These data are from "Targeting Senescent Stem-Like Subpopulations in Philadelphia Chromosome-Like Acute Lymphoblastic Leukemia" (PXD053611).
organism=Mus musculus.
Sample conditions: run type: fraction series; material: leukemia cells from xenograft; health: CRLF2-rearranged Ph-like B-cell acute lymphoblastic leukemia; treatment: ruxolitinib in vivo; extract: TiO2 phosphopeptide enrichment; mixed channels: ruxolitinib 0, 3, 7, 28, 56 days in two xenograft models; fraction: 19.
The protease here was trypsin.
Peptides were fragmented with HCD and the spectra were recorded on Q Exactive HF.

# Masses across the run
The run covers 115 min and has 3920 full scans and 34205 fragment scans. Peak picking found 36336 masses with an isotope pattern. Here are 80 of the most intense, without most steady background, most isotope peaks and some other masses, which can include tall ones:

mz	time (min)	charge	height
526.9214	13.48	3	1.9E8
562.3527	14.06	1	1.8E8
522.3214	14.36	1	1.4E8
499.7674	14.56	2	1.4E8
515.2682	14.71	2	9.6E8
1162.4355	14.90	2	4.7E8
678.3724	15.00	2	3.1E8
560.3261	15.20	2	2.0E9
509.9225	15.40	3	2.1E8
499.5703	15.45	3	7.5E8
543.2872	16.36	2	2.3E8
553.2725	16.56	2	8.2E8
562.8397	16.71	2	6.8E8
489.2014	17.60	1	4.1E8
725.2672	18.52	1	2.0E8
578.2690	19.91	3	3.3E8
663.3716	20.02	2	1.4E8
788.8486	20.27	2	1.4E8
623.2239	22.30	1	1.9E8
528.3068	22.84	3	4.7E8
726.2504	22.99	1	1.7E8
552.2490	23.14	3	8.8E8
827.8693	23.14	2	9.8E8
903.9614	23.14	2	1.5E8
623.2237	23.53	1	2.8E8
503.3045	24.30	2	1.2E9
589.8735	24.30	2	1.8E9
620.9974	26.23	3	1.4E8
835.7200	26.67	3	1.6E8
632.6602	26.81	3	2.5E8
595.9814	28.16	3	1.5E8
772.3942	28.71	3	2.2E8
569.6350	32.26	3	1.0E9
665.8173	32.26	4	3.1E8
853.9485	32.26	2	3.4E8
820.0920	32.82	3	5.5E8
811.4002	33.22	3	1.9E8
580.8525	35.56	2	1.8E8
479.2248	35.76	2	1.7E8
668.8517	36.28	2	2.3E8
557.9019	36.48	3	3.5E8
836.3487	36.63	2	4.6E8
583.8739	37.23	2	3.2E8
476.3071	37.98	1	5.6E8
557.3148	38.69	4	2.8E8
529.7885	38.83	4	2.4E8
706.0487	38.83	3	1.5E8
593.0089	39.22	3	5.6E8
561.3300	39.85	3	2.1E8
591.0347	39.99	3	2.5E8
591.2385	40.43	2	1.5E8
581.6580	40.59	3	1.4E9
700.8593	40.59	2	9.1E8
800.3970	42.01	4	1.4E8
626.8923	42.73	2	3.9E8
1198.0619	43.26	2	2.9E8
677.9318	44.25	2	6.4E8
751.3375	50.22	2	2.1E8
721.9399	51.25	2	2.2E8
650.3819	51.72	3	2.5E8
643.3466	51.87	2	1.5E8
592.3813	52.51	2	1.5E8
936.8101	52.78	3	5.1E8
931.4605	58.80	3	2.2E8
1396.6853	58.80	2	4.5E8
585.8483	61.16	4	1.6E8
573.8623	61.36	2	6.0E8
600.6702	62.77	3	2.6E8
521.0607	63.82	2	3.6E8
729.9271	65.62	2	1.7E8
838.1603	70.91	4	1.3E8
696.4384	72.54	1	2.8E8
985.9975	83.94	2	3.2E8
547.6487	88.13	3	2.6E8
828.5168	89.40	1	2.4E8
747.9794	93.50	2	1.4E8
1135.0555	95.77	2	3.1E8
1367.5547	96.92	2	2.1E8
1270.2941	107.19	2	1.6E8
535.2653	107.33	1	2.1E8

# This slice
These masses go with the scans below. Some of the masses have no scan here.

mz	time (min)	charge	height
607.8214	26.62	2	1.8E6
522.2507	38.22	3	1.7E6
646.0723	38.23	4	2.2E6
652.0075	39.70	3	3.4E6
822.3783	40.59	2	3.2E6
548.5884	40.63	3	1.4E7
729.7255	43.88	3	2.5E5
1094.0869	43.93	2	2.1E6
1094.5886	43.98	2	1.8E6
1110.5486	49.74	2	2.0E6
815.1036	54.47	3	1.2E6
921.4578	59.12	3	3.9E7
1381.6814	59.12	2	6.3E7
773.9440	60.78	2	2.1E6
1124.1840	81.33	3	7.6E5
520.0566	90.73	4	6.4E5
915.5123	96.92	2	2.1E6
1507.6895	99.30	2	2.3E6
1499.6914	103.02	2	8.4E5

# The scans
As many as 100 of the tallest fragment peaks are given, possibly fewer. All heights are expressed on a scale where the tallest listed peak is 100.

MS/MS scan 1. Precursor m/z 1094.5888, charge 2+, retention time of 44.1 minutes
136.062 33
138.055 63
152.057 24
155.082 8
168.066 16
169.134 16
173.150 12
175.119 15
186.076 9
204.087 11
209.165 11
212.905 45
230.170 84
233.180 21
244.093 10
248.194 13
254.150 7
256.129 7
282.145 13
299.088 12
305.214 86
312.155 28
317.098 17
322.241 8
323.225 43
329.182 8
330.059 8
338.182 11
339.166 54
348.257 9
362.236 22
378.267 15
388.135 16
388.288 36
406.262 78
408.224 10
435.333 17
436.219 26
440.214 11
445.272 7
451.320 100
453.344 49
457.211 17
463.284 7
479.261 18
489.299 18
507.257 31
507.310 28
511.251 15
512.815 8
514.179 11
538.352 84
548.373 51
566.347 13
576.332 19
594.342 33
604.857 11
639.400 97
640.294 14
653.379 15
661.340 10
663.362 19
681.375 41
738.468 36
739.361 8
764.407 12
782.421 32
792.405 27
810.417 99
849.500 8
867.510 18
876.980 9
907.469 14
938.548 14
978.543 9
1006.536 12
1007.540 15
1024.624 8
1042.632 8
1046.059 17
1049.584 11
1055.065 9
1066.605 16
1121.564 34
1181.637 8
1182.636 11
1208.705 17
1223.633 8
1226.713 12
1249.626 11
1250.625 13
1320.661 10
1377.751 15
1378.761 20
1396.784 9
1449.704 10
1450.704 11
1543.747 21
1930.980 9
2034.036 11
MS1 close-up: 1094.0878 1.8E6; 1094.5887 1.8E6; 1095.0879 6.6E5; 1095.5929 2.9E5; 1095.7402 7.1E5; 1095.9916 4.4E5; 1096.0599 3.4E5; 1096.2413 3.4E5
Peak annotations:
451.320 → y1
538.352 → y2
639.400 → y3
738.468 → y4
867.510 → y5
938.548 → y6
1066.605 → y7
1181.637 → y8
1377.751 → y10
406.262 → b1
507.310 → b2
594.342 → b3
681.375 → b4
810.417 → b5
907.469 → b6
1006.536 → b7
1121.564 → b8
1249.626 → b9
1320.661 → b10
1449.704 → b11
849.500 → y5-18
1049.584 → y7-17
489.299 → b2-18
576.332 → b3-18
663.362 → b4-18
792.405 → b5-18
378.267 → a1
566.347 → a3
653.379 → a4
782.421 → a5
978.543 → a7
312.155 → int PVD
440.214 → int PVDQ
511.251 → int PVDQA
640.294 → int PVDQAE
305.214 → tag ion
1007.540 → b7+i
1182.636 → y8+i
1250.625 → b9+i
1378.761 → y10+i
1450.704 → b11+i
Putative peptide: [TMTpro]-TTSSEPVDQAEVTSK[TMTpro] selected as M+1
Posterior probability: 0.99
Close rivals: none

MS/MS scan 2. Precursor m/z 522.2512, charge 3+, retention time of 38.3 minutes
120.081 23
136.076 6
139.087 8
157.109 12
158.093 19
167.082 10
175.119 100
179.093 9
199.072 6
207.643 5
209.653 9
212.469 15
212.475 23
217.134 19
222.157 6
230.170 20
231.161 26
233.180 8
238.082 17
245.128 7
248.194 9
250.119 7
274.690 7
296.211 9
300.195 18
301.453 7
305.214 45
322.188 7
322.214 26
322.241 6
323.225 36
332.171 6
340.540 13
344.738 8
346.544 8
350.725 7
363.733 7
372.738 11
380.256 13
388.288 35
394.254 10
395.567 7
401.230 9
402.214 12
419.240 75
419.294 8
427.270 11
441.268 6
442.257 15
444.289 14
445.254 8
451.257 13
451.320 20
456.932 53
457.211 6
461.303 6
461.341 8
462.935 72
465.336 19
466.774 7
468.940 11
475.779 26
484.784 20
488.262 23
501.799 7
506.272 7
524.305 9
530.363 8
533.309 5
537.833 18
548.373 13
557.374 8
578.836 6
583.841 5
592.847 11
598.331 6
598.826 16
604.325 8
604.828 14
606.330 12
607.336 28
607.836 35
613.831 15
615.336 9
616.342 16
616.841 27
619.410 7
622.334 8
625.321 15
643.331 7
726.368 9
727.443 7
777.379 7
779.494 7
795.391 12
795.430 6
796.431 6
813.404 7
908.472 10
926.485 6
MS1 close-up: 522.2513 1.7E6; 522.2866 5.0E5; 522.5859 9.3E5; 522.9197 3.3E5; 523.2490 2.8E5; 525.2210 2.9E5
Peak annotations:
175.119 → y1
322.188 → y2
419.240 → y3
231.161 → b1^2
157.109 → y1-18
158.093 → y1-17
401.230 → y3-18
402.214 → y3-17
488.262 → y4-98
625.321 → y5-98
726.368 → y6-98
557.374 → b2-17
322.214 → b3-98^2
372.738 → b4-98^2
441.268 → b5-98^2
120.081 → immonium F
305.214 → tag ion
Putative peptide: [TMTpro]-RLS[Phospho]THS[Phospho]PFR
Posterior probability: 0.98
Close rivals: none

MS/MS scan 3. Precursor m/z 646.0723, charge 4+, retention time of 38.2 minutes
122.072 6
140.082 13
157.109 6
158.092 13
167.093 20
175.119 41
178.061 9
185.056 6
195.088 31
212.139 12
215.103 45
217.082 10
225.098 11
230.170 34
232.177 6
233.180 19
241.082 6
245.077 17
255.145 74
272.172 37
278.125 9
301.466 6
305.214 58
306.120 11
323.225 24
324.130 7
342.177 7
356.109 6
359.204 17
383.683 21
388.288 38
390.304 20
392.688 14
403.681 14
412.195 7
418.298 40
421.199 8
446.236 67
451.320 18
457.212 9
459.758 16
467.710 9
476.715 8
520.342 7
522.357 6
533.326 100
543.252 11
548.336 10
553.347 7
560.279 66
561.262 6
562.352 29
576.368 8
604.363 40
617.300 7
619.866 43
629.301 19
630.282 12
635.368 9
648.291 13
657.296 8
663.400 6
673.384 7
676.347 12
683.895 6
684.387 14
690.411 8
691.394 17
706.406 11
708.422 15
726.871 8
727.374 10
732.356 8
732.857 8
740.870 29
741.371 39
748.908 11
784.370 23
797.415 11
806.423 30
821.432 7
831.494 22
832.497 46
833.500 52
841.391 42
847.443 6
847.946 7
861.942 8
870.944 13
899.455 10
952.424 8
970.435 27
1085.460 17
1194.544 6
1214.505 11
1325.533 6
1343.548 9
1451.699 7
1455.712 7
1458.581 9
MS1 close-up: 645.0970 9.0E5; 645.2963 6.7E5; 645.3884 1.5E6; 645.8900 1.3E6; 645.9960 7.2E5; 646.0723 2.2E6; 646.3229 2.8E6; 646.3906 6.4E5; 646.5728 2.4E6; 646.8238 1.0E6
Peak annotations:
175.119 → y1
272.172 → y2
359.204 → y3
446.236 → y4
560.279 → y5
784.370 → y7
392.688 → y7^2
841.391 → y8
421.199 → y8^2
970.435 → y9
1085.460 → y10
1214.505 → y11
1343.548 → y12
1458.581 → y13
418.298 → b1
533.326 → b2
604.363 → b3
691.394 → b4
562.352 → b5^2
619.866 → b6^2
684.387 → b7^2
748.908 → b8^2
806.423 → b9^2
870.944 → b10^2
899.455 → b11^2
157.109 → y1-18
158.092 → y1-17
255.145 → y2-17
342.177 → y3-17
543.252 → y5-17
629.301 → y6-18
630.282 → y6-17
383.683 → y7-18^2
412.195 → y8-18^2
952.424 → y9-18
476.715 → y9-18^2
1325.533 → y12-18
673.384 → b4-18
553.347 → b5-18^2
797.415 → b9-18^2
861.942 → b10-18^2
390.304 → a1
576.368 → a3
663.400 → a4
167.093 → int GH-28
195.088 → int GH
217.082 → int N[Deamidated]E-28
225.098 → int HS
245.077 → int N[Deamidated]E
306.120 → int EGH-18
324.130 → int EGH
520.342 → int SK[TMTpro]
548.336 → int K[TMTpro]N[Deamidated]
635.368 → int SK[TMTpro]N[Deamidated]
706.406 → int DASK[TMTpro]
305.214 → tag ion
Putative peptide: [TMTpro]-IDASK[TMTpro]N[Deamidated]EEDEGHSNSSPR
Posterior probability: 0.99
Close rivals: none

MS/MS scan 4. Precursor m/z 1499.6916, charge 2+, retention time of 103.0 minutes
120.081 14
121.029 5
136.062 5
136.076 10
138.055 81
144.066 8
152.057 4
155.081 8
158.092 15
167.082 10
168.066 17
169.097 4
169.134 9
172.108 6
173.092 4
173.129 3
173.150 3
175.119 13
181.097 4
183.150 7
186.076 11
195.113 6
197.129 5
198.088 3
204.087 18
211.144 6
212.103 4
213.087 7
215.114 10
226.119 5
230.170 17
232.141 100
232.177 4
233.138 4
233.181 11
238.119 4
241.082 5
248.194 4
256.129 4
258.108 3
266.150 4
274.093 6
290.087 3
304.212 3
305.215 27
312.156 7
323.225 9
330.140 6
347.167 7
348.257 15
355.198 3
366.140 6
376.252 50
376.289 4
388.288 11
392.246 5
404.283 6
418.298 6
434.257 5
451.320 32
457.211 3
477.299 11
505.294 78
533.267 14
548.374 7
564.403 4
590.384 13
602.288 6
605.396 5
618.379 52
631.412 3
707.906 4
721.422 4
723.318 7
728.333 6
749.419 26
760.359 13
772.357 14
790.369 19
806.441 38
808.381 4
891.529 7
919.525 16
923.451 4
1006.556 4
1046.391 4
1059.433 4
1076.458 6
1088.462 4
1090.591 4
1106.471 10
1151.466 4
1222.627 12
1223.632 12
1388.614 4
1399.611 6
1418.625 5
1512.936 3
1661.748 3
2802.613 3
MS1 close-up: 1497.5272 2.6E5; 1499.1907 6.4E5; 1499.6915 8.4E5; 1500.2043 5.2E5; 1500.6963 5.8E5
Peak annotations:
175.119 → y1
232.141 → y2
347.167 → y3
533.267 → y5
376.252 → b1
505.294 → b2
618.379 → b3
749.419 → b4
806.441 → b5
919.525 → b6
1006.556 → b7
1222.627 → b9
158.092 → y1-17
215.114 → y2-17
330.140 → y3-17
602.288 → y6-98
790.369 → y8-98
1106.471 → y11-98
348.257 → a1
477.299 → a2
590.384 → a3
721.422 → a4
891.529 → a6
169.134 → int PV-28
197.129 → int PV
312.156 → int PVD
120.081 → immonium F
305.215 → tag ion
1223.632 → b9+i
Putative peptide: [TMTpro]-AELMGISTDIFPVDNSDTSS[Phospho]SVDGR selected as M+1
Posterior probability: 0.90
Close rivals: none

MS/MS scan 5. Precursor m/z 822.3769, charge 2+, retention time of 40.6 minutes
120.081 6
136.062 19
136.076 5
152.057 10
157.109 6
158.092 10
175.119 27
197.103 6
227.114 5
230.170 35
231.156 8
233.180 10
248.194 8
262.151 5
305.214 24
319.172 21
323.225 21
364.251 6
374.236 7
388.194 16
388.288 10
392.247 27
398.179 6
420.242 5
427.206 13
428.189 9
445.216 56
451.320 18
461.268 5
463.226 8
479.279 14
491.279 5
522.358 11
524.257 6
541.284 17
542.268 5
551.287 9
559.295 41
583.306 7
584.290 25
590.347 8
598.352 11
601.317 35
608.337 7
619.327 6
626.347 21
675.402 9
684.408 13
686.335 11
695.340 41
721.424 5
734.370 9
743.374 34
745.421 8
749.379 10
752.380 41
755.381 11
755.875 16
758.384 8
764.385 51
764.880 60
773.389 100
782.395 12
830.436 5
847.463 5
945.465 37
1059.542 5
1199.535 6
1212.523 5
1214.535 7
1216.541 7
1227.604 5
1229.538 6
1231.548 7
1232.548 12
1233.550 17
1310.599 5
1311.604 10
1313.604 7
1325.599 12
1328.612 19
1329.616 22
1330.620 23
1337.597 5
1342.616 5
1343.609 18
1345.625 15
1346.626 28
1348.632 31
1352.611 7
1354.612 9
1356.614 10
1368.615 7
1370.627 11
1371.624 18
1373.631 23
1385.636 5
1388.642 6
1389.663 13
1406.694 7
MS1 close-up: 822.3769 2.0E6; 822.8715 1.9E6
Peak annotations:
175.119 → y1
262.151 → y2
319.172 → y3
392.247 → b1
479.279 → b2
626.347 → b3
830.436 → b5
945.465 → b6
551.287 → b7^2
157.109 → y1-18
158.092 → y1-17
388.194 → y4-98
445.216 → y5-98
601.317 → y6-98
461.268 → b2-18
608.337 → b3-18
1227.604 → b9-98
686.335 → b11-98^2
364.251 → a1
598.352 → a3
773.389 → precursor-98^2
120.081 → immonium F
305.214 → tag ion
Putative peptide: [TMTpro]-SSFFGDRGS[Phospho]GSR
Posterior probability: 0.98
Close rivals: none

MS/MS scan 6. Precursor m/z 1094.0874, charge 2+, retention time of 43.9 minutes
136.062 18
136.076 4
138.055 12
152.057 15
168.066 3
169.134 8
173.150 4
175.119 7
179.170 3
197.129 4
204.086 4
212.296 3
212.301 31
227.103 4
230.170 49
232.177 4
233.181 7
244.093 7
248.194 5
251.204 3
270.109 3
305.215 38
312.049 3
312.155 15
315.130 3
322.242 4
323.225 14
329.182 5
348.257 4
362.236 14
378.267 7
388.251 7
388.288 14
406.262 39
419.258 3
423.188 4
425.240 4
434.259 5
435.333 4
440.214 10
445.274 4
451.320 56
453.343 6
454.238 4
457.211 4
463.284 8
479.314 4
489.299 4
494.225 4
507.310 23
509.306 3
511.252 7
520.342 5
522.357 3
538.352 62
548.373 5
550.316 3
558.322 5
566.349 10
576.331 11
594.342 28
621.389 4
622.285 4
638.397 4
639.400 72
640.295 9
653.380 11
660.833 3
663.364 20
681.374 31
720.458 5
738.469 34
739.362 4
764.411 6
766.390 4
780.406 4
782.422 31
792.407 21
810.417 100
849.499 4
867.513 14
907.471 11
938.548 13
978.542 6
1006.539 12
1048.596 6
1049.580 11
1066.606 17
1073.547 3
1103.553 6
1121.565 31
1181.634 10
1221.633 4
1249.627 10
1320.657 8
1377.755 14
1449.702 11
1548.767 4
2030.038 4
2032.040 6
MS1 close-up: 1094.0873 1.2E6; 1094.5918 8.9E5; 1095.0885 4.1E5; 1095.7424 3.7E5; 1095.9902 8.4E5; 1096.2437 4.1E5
Peak annotations:
451.320 → y1
538.352 → y2
639.400 → y3
738.469 → y4
867.513 → y5
938.548 → y6
1066.606 → y7
1181.634 → y8
1377.755 → y10
406.262 → b1
507.310 → b2
594.342 → b3
681.374 → b4
810.417 → b5
907.471 → b6
1006.539 → b7
1121.565 → b8
1249.627 → b9
1320.657 → b10
1449.702 → b11
1548.767 → b12
520.342 → y2-18
621.389 → y3-18
720.458 → y4-18
849.499 → y5-18
1048.596 → y7-18
1049.580 → y7-17
489.299 → b2-18
576.331 → b3-18
663.364 → b4-18
792.407 → b5-18
1103.553 → b8-18
378.267 → a1
479.314 → a2
566.349 → a3
653.380 → a4
782.422 → a5
978.542 → a7
1221.633 → a9
169.134 → int PV-28
197.129 → int PV
227.103 → int EP
244.093 → int DQ
312.155 → int PVD
315.130 → int DQA
440.214 → int PVDQ
511.252 → int PVDQA
640.295 → int PVDQAE
305.215 → tag ion
Putative peptide: [TMTpro]-TTSSEPVDQAEVTSK[TMTpro]
Posterior probability: 0.99
Close rivals: none

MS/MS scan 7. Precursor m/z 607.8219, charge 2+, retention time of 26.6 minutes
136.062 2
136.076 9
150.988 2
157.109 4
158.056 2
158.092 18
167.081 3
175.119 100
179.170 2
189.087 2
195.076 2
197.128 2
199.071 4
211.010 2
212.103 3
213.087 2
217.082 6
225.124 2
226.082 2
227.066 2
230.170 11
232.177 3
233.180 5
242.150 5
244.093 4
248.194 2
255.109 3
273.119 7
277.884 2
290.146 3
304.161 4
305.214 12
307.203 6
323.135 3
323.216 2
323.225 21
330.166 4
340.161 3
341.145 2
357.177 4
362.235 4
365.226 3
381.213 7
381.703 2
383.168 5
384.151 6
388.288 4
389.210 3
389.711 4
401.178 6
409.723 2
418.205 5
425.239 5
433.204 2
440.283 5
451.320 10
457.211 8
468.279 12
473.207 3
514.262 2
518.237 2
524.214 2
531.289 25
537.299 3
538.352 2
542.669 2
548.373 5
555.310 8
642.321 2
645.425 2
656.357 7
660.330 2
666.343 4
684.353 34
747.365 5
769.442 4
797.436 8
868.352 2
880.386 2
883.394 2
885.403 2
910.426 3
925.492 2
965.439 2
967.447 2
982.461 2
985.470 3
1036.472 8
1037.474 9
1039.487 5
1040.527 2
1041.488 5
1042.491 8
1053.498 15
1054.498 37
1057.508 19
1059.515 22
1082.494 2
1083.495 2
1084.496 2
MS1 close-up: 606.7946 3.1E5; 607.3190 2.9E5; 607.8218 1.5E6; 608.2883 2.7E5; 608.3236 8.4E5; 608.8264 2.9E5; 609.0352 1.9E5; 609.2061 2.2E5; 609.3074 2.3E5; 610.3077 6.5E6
Peak annotations:
175.119 → y1
290.146 → y2
418.205 → y3
531.289 → y4
660.330 → y5
747.365 → y6
468.279 → b1
555.310 → b2
684.353 → b3
797.436 → b4
925.492 → b5
1040.527 → b6
157.109 → y1-18
158.092 → y1-17
273.119 → y2-17
401.178 → y3-17
514.262 → y4-17
642.321 → y5-18
537.299 → b2-18
666.343 → b3-18
440.283 → a1
656.357 → a3
769.442 → a4
189.087 → int SE-28
199.071 → int SE-18
217.082 → int SE
242.150 → int IQ
244.093 → int QD
330.166 → int SEI
357.177 → int IQD
136.076 → immonium Y
305.214 → tag ion
Putative peptide: [TMTpro]-YSEIQDR
Posterior probability: 0.99
Close rivals: none

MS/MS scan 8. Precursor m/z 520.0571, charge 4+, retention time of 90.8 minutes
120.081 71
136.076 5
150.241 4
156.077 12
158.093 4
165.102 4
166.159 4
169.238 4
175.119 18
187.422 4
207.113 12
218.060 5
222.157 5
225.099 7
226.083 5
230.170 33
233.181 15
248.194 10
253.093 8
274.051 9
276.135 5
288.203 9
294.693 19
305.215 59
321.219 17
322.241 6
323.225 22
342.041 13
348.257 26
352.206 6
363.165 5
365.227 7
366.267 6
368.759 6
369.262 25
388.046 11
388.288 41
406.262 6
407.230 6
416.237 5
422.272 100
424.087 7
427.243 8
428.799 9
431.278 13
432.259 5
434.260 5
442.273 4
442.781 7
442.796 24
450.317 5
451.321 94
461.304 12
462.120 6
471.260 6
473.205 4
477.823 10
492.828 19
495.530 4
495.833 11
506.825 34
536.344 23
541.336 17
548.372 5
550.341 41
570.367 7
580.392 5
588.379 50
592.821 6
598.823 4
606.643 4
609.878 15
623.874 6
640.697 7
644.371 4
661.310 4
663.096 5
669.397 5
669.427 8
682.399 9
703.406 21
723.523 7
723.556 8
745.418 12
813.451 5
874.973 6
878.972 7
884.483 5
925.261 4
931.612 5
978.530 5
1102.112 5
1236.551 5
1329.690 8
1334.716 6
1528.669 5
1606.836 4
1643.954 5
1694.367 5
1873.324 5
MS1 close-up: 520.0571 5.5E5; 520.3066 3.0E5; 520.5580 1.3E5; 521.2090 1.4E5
Peak annotations:
451.321 → y1
588.379 → y2
294.693 → y2^2
703.406 → y3
352.206 → y3^2
416.237 → y4^2
978.530 → y5
369.262 → b1^2
442.796 → b2^2
506.825 → b3^2
550.341 → b4^2
623.874 → b5^2
745.418 → b7^2
570.367 → y2-18
813.451 → y4-18
407.230 → y4-18^2
541.336 → b4-18^2
363.165 → int FQS
120.081 → immonium F
305.215 → tag ion
Putative peptide: [TMTpro]-K[TMTpro]FQSFQDHK[TMTpro]
Posterior probability: 0.99
Close rivals: none

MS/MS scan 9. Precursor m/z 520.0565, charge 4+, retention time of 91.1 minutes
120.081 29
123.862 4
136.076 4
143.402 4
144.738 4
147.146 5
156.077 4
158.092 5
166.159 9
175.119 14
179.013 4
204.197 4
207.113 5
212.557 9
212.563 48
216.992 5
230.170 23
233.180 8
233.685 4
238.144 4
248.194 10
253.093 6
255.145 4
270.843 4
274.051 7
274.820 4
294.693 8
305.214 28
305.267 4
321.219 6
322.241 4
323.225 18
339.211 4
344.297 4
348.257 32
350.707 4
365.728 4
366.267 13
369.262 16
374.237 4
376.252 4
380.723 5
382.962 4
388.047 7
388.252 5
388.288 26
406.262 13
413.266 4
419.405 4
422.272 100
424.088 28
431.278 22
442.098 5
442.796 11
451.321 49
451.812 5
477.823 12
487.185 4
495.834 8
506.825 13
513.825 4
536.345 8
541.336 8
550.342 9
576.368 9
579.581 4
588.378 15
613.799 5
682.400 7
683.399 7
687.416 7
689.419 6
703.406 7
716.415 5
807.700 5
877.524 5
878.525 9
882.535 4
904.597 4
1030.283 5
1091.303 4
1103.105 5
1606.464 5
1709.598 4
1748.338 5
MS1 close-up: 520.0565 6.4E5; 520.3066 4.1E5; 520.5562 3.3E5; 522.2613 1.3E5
Same precursor as scan 8 and at about the same time. Recurring here: that scan's b1^2, b2^2, b3^2, b4^2, y1, y2, y2^2 and y3.
Peak annotations:
451.321 → y1
588.378 → y2
294.693 → y2^2
703.406 → y3
369.262 → b1^2
442.796 → b2^2
506.825 → b3^2
550.342 → b4^2
541.336 → b4-18^2
120.081 → immonium F
305.214 → tag ion
Putative peptide: [TMTpro]-K[TMTpro]FQSFQDHK[TMTpro]
Posterior probability: 0.99
Close rivals: none

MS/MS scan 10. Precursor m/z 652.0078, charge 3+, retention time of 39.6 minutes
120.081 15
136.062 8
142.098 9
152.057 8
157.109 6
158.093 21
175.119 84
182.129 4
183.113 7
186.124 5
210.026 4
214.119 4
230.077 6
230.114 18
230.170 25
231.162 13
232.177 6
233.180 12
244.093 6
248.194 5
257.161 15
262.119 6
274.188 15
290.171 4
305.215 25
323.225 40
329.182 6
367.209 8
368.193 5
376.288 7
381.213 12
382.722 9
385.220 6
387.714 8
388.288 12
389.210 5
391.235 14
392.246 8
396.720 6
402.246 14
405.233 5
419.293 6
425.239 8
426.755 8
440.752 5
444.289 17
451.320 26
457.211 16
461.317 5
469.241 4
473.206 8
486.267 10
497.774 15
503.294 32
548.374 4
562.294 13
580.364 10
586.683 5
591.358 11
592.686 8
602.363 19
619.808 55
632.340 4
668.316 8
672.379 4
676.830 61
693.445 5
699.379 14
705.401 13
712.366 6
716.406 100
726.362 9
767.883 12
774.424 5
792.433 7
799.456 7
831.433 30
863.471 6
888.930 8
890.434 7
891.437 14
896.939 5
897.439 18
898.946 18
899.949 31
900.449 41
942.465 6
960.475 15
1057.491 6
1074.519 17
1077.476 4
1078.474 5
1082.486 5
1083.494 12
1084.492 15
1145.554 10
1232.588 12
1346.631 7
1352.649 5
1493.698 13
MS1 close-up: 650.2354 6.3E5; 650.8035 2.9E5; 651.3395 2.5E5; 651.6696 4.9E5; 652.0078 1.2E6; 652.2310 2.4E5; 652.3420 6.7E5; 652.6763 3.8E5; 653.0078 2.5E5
Peak annotations:
175.119 → y1
274.188 → y2
402.246 → y3
503.294 → y4
602.363 → y5
716.406 → y6
831.433 → y7
960.475 → y8
1074.519 → y9
1145.554 → y10
1232.588 → y11
1346.631 → y12
1493.698 → y13
461.317 → b1
231.162 → b1^2
405.233 → b4^2
440.752 → b5^2
497.774 → b6^2
562.294 → b7^2
619.808 → b8^2
1352.649 → b9
676.830 → b9^2
726.362 → b10^2
157.109 → y1-18
158.093 → y1-17
257.161 → y2-17
385.220 → y3-17
486.267 → y4-17
699.379 → y6-17
942.465 → y8-18
1057.491 → y9-17
591.358 → b2-17
705.401 → b3-17
792.433 → b4-17
396.720 → b4-17^2
863.471 → b5-17
668.316 → b9-17^2
767.883 → b11-18^2
186.124 → int NV-28
214.119 → int NV
230.077 → int DN
230.114 → int TQ
244.093 → int NE
262.119 → int FN
329.182 → int VTQ
120.081 → immonium F
305.215 → tag ion
Putative peptide: [TMTpro]-RFNSANEDNVTQVR
Posterior probability: 0.99
Close rivals: none

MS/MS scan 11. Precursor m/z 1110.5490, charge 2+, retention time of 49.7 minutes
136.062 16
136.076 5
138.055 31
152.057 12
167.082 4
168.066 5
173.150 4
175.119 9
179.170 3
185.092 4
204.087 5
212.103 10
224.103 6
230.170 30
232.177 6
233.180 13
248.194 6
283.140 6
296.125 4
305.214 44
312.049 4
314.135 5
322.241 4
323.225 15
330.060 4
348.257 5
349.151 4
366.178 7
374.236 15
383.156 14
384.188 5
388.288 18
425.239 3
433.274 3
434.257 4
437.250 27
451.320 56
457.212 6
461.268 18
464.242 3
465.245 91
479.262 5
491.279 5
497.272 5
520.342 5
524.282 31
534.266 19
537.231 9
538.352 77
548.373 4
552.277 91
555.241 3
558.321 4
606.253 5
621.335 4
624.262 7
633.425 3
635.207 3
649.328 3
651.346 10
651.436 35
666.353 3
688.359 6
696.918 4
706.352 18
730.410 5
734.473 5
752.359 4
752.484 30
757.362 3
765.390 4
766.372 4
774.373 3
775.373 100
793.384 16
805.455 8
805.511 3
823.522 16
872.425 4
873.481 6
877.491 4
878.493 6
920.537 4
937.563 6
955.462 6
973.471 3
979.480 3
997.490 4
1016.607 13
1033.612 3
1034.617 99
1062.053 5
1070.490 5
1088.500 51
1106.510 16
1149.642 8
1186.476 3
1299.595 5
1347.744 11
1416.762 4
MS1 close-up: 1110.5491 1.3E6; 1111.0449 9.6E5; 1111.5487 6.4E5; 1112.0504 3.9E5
Peak annotations:
451.320 → y1
538.352 → y2
651.436 → y3
752.484 → y4
823.522 → y5
937.563 → y6
1034.617 → y7
1149.642 → y8
1347.744 → y10
465.245 → b1
552.277 → b2
649.328 → b3
706.352 → b4
1186.476 → b8
520.342 → y2-18
633.425 → y3-18
734.473 → y4-18
805.511 → y5-18
920.537 → y6-17
1016.607 → y7-18
1416.762 → y11-98
534.266 → b2-18
775.373 → b5-98
872.425 → b6-98
973.471 → b7-98
1088.500 → b8-98
1299.595 → b10-98
437.250 → a1
524.282 → a2
621.335 → a3
167.082 → int SP-18
185.092 → int SP
212.103 → int PN
283.140 → int PNA
296.125 → int PTD-18
314.135 → int PTD
384.188 → int PNAT
497.272 → int PNATL
635.207 → int PGS[Phospho]PTD
305.214 → tag ion
Putative peptide: [TMTpro]-C[Carbamidomethyl]SPGS[Phospho]PTDPNATLSK[TMTpro]
Posterior probability: 0.80
Close rivals: [TMTpro]-C[Carbamidomethyl]SPGSPT[Phospho]DPNATLSK[TMTpro] - 0.15

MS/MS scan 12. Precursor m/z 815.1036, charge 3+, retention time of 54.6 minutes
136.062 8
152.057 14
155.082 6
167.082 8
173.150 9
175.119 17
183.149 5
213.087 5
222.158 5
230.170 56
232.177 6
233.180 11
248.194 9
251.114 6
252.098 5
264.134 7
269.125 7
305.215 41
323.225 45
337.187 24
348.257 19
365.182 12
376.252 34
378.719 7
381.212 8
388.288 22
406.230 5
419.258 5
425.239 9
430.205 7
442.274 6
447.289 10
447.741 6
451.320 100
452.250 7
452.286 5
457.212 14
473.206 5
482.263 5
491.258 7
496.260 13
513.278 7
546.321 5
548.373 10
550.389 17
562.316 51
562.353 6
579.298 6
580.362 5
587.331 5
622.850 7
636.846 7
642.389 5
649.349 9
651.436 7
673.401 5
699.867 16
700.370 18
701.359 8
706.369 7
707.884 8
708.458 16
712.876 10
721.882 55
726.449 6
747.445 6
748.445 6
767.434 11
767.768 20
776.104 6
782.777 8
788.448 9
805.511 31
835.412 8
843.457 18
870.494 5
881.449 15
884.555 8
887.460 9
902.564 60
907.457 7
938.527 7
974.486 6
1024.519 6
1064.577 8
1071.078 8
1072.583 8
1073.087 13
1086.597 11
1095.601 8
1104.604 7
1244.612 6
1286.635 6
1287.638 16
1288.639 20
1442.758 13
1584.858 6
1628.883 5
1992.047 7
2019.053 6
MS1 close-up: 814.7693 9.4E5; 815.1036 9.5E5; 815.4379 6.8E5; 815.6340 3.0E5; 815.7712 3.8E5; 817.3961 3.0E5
Peak annotations:
451.320 → y1
550.389 → y2
651.436 → y3
708.458 → y4
805.511 → y5
902.564 → y6
376.252 → b1
447.289 → b2
562.316 → b3
649.349 → b4
706.369 → b5
835.412 → b6
496.260 → b7^2
636.846 → b10^2
884.555 → y6-18
974.486 → b7-17
1442.758 → b12-98
721.882 → b12-98^2
348.257 → a1
430.205 → int SGER
452.250 → int PPGTV
305.215 → tag ion
Putative peptide: [TMTpro]-AADSGERPLATS[Phospho]PPGTVK[TMTpro] selected as M+1
Posterior probability: 0.90
Close rivals: [TMTpro]-AADSGERPLAT[Phospho]SPPGTVK[TMTpro] selected as M+1 - 0.05

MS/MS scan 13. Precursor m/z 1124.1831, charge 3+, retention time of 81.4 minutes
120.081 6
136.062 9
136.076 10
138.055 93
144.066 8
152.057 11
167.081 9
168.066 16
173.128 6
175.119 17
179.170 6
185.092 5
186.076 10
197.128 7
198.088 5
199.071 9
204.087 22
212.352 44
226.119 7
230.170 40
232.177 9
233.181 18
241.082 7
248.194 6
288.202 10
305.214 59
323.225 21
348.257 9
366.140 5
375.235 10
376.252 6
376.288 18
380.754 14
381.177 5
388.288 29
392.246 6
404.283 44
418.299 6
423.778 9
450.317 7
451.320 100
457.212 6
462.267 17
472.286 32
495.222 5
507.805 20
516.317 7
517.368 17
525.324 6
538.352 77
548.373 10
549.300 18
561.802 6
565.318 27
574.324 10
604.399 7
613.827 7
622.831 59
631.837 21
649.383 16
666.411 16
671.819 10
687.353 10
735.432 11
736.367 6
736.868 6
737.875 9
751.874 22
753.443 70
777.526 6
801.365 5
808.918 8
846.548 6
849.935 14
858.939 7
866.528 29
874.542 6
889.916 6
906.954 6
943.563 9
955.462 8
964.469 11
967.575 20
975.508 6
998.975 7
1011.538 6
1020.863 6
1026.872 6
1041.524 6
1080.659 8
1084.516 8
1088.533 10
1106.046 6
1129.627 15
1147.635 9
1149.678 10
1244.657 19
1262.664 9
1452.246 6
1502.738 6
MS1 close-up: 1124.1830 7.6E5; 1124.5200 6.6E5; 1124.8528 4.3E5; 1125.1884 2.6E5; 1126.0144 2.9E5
Peak annotations:
451.320 → y1
538.352 → y2
666.411 → y3
753.443 → y4
866.528 → y5
967.575 → y6
1080.659 → y7
404.283 → b1
517.368 → b2
604.399 → b3
380.754 → b4^2
874.542 → b5
671.819 → b9^2
649.383 → y3-17
735.432 → y4-18
1149.678 → y8-98
943.563 → b6-98
472.286 → b6-98^2
507.805 → b7-98^2
1129.627 → b8-98
565.318 → b8-98^2
1244.657 → b9-98
622.831 → b9-98^2
687.353 → b10-98^2
1502.738 → b11-98
751.874 → b11-98^2
376.288 → a1
846.548 → a5
495.222 → int S[Phospho]LTL
305.214 → tag ion
Putative peptide: [TMTpro]-VLSRNS[Phospho]ADDEELT[Phospho]NDS[Phospho]LTLSQSK[TMTpro]
Posterior probability: 0.99
Close rivals: none

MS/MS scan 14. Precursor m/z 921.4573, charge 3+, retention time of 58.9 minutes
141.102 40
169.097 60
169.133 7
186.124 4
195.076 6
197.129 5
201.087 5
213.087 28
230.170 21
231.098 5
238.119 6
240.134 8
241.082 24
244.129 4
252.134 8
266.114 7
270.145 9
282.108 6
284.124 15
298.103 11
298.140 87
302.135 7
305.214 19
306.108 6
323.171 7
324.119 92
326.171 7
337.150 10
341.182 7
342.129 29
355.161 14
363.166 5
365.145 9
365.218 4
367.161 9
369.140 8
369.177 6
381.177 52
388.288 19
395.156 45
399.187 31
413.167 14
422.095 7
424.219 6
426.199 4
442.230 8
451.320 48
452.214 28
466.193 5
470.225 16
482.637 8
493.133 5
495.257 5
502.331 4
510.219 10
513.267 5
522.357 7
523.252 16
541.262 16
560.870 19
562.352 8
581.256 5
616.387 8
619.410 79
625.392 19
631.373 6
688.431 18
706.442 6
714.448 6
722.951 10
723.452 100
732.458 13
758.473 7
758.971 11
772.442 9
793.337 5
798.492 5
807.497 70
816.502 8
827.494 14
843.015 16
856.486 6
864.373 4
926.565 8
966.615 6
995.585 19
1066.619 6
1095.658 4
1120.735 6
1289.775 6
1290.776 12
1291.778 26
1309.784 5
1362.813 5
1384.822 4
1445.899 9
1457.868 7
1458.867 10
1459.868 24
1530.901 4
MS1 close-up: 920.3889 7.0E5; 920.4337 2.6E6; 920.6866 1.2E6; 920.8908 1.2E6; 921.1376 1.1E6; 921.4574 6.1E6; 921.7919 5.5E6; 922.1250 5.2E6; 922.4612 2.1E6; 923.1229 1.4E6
Peak annotations:
451.320 → y1
522.357 → y2
619.410 → y3
772.442 → y8^2
856.486 → y10^2
688.431 → y4-98
1120.735 → y5-98
560.870 → y5-98^2
625.392 → y6-98^2
1445.899 → y8-98
723.452 → y8-98^2
758.971 → y9-98^2
807.497 → y10-98^2
843.015 → y11-98^2
241.082 → b2-98
342.129 → b3-98
422.095 → b3-18
413.167 → b4-98
493.133 → b4-18
510.219 → b5-98
581.256 → b6-98
240.134 → int APA
244.129 → int TAA
252.134 → int TAP-18
270.145 → int TAP
284.124 → int ETA-18
298.140 → int PAE
302.135 → int ETA
326.171 → int PVE
341.182 → int TAPA
365.218 → int PAPV
369.177 → int APAE
399.187 → int ETAP
470.225 → int PAETA
541.262 → int PAETAA
758.473 → int PVEK[TMTpro]
926.565 → int PAPVEK[TMTpro]
305.214 → tag ion
Putative peptide: [Acetyl]-S[Phospho]ETAPAETAAPAPVEK[TMTpro]S[Phospho]PAK[TMTpro]
Posterior probability: 0.90
Close rivals: [Acetyl]-SET[Phospho]APAETAAPAPVEK[TMTpro]S[Phospho]PAK[TMTpro] - 0.05

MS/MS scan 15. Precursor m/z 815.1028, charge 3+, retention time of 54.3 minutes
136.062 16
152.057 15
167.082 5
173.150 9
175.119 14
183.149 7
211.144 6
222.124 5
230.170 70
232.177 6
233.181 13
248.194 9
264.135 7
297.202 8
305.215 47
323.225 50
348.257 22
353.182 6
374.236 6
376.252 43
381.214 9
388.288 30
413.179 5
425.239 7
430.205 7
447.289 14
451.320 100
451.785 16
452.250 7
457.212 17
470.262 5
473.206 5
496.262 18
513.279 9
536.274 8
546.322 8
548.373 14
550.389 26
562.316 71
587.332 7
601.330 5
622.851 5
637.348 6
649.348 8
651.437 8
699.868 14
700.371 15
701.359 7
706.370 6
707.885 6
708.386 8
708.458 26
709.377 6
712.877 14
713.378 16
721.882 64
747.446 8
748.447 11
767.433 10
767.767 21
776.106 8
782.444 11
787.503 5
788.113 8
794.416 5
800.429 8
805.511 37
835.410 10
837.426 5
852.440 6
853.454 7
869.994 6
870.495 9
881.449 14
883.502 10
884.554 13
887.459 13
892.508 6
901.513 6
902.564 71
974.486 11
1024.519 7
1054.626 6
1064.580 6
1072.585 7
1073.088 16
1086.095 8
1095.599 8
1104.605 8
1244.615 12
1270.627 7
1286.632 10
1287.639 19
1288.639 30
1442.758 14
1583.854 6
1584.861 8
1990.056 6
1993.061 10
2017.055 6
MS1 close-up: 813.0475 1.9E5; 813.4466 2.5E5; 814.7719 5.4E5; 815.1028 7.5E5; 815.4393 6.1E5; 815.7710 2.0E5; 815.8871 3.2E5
Peak annotations:
451.320 → y1
550.389 → y2
651.437 → y3
708.458 → y4
805.511 → y5
902.564 → y6
451.785 → y6^2
376.252 → b1
447.289 → b2
562.316 → b3
649.348 → b4
706.370 → b5
835.410 → b6
496.262 → b7^2
601.330 → b9^2
787.503 → y5-18
884.554 → y6-18
974.486 → b7-17
536.274 → b8-17^2
1442.758 → b12-98
721.882 → b12-98^2
348.257 → a1
183.149 → int PL-28
211.144 → int PL
353.182 → int PPGT
430.205 → int SGER
452.250 → int PPGTV
305.215 → tag ion
Putative peptide: [TMTpro]-AADSGERPLATS[Phospho]PPGTVK[TMTpro] selected as M+1
Posterior probability: 0.90
Close rivals: [TMTpro]-AADSGERPLAT[Phospho]SPPGTVK[TMTpro] selected as M+1 - 0.05

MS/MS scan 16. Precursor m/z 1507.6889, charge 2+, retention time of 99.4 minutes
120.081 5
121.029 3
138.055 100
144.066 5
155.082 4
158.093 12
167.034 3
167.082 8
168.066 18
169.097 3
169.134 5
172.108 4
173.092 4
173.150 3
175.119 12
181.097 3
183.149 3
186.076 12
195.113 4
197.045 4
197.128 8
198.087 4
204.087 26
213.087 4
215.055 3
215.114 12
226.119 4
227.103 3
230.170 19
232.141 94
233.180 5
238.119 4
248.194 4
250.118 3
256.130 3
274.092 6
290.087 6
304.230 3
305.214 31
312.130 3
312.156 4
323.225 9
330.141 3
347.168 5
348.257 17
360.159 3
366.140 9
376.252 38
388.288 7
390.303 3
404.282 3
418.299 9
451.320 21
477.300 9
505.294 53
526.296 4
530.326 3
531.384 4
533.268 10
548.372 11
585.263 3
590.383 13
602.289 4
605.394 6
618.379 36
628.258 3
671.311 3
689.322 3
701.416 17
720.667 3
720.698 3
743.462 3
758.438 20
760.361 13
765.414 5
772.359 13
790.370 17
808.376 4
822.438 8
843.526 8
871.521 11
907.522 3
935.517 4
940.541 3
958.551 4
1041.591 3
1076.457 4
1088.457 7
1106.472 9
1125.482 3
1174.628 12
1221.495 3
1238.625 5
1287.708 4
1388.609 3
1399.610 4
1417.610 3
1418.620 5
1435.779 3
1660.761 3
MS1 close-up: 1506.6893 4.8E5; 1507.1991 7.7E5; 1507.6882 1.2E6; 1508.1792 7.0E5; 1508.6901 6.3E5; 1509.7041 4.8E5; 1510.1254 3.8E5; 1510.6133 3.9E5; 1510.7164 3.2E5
Peak annotations:
175.119 → y1
232.141 → y2
347.168 → y3
533.268 → y5
376.252 → b1
505.294 → b2
618.379 → b3
765.414 → b4
822.438 → b5
935.517 → b6
1238.625 → b9
158.093 → y1-17
215.114 → y2-17
330.141 → y3-17
602.289 → y6-98
689.322 → y7-98
790.370 → y8-98
1106.472 → y11-98
1221.495 → y12-98
1417.610 → y14-98
701.416 → b4-64
758.438 → b5-64
871.521 → b6-64
958.551 → b7-64
1174.628 → b9-64
1287.708 → b10-64
348.257 → a1
477.300 → a2
590.383 → a3
907.522 → a6
312.156 → int PVD
628.258 → int PVDNSD
120.081 → immonium F
305.214 → tag ion
1418.620 → y14-98+i
Putative peptide: [TMTpro]-AELM[Oxidation]GISTDIFPVDNSDTSS[Phospho]SVDGR selected as M+1
Posterior probability: 0.85
Close rivals: [TMTpro]-AELM[Oxidation]GISTDIFPVDNSDTS[Phospho]SSVDGR selected as M+1 - 0.05

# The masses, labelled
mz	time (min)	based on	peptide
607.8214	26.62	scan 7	[TMTpro]-YSEIQDR
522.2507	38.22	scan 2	[TMTpro]-RLS[Phospho]THS[Phospho]PFR
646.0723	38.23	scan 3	[TMTpro]-IDASK[TMTpro]N[Deamidated]EEDEGHSNSSPR
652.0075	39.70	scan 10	[TMTpro]-RFNSANEDNVTQVR
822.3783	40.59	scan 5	[TMTpro]-SSFFGDRGS[Phospho]GSR
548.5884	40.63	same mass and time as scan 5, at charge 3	[TMTpro]-SSFFGDRGS[Phospho]GSR
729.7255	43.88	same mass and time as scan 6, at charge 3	[TMTpro]-TTSSEPVDQAEVTSK[TMTpro]
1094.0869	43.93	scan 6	[TMTpro]-TTSSEPVDQAEVTSK[TMTpro]
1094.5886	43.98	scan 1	[TMTpro]-TTSSEPVDQAEVTSK[TMTpro] selected as M+1
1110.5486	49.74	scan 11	[TMTpro]-C[Carbamidomethyl]SPGS[Phospho]PTDPNATLSK[TMTpro] (site uncertain)
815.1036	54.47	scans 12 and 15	[TMTpro]-AADSGERPLATS[Phospho]PPGTVK[TMTpro] selected as M+1 (site uncertain)
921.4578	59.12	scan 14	[Acetyl]-S[Phospho]ETAPAETAAPAPVEK[TMTpro]S[Phospho]PAK[TMTpro] (site uncertain)
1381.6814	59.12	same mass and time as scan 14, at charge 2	[Acetyl]-S[Phospho]ETAPAETAAPAPVEK[TMTpro]S[Phospho]PAK[TMTpro] (site uncertain)
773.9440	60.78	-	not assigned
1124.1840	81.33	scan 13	[TMTpro]-VLSRNS[Phospho]ADDEELT[Phospho]NDS[Phospho]LTLSQSK[TMTpro]
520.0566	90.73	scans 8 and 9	[TMTpro]-K[TMTpro]FQSFQDHK[TMTpro]
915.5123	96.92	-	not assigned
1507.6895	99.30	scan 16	[TMTpro]-AELM[Oxidation]GISTDIFPVDNSDTSS[Phospho]SVDGR selected as M+1 (site uncertain)
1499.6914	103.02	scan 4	[TMTpro]-AELMGISTDIFPVDNSDTSS[Phospho]SVDGR selected as M+1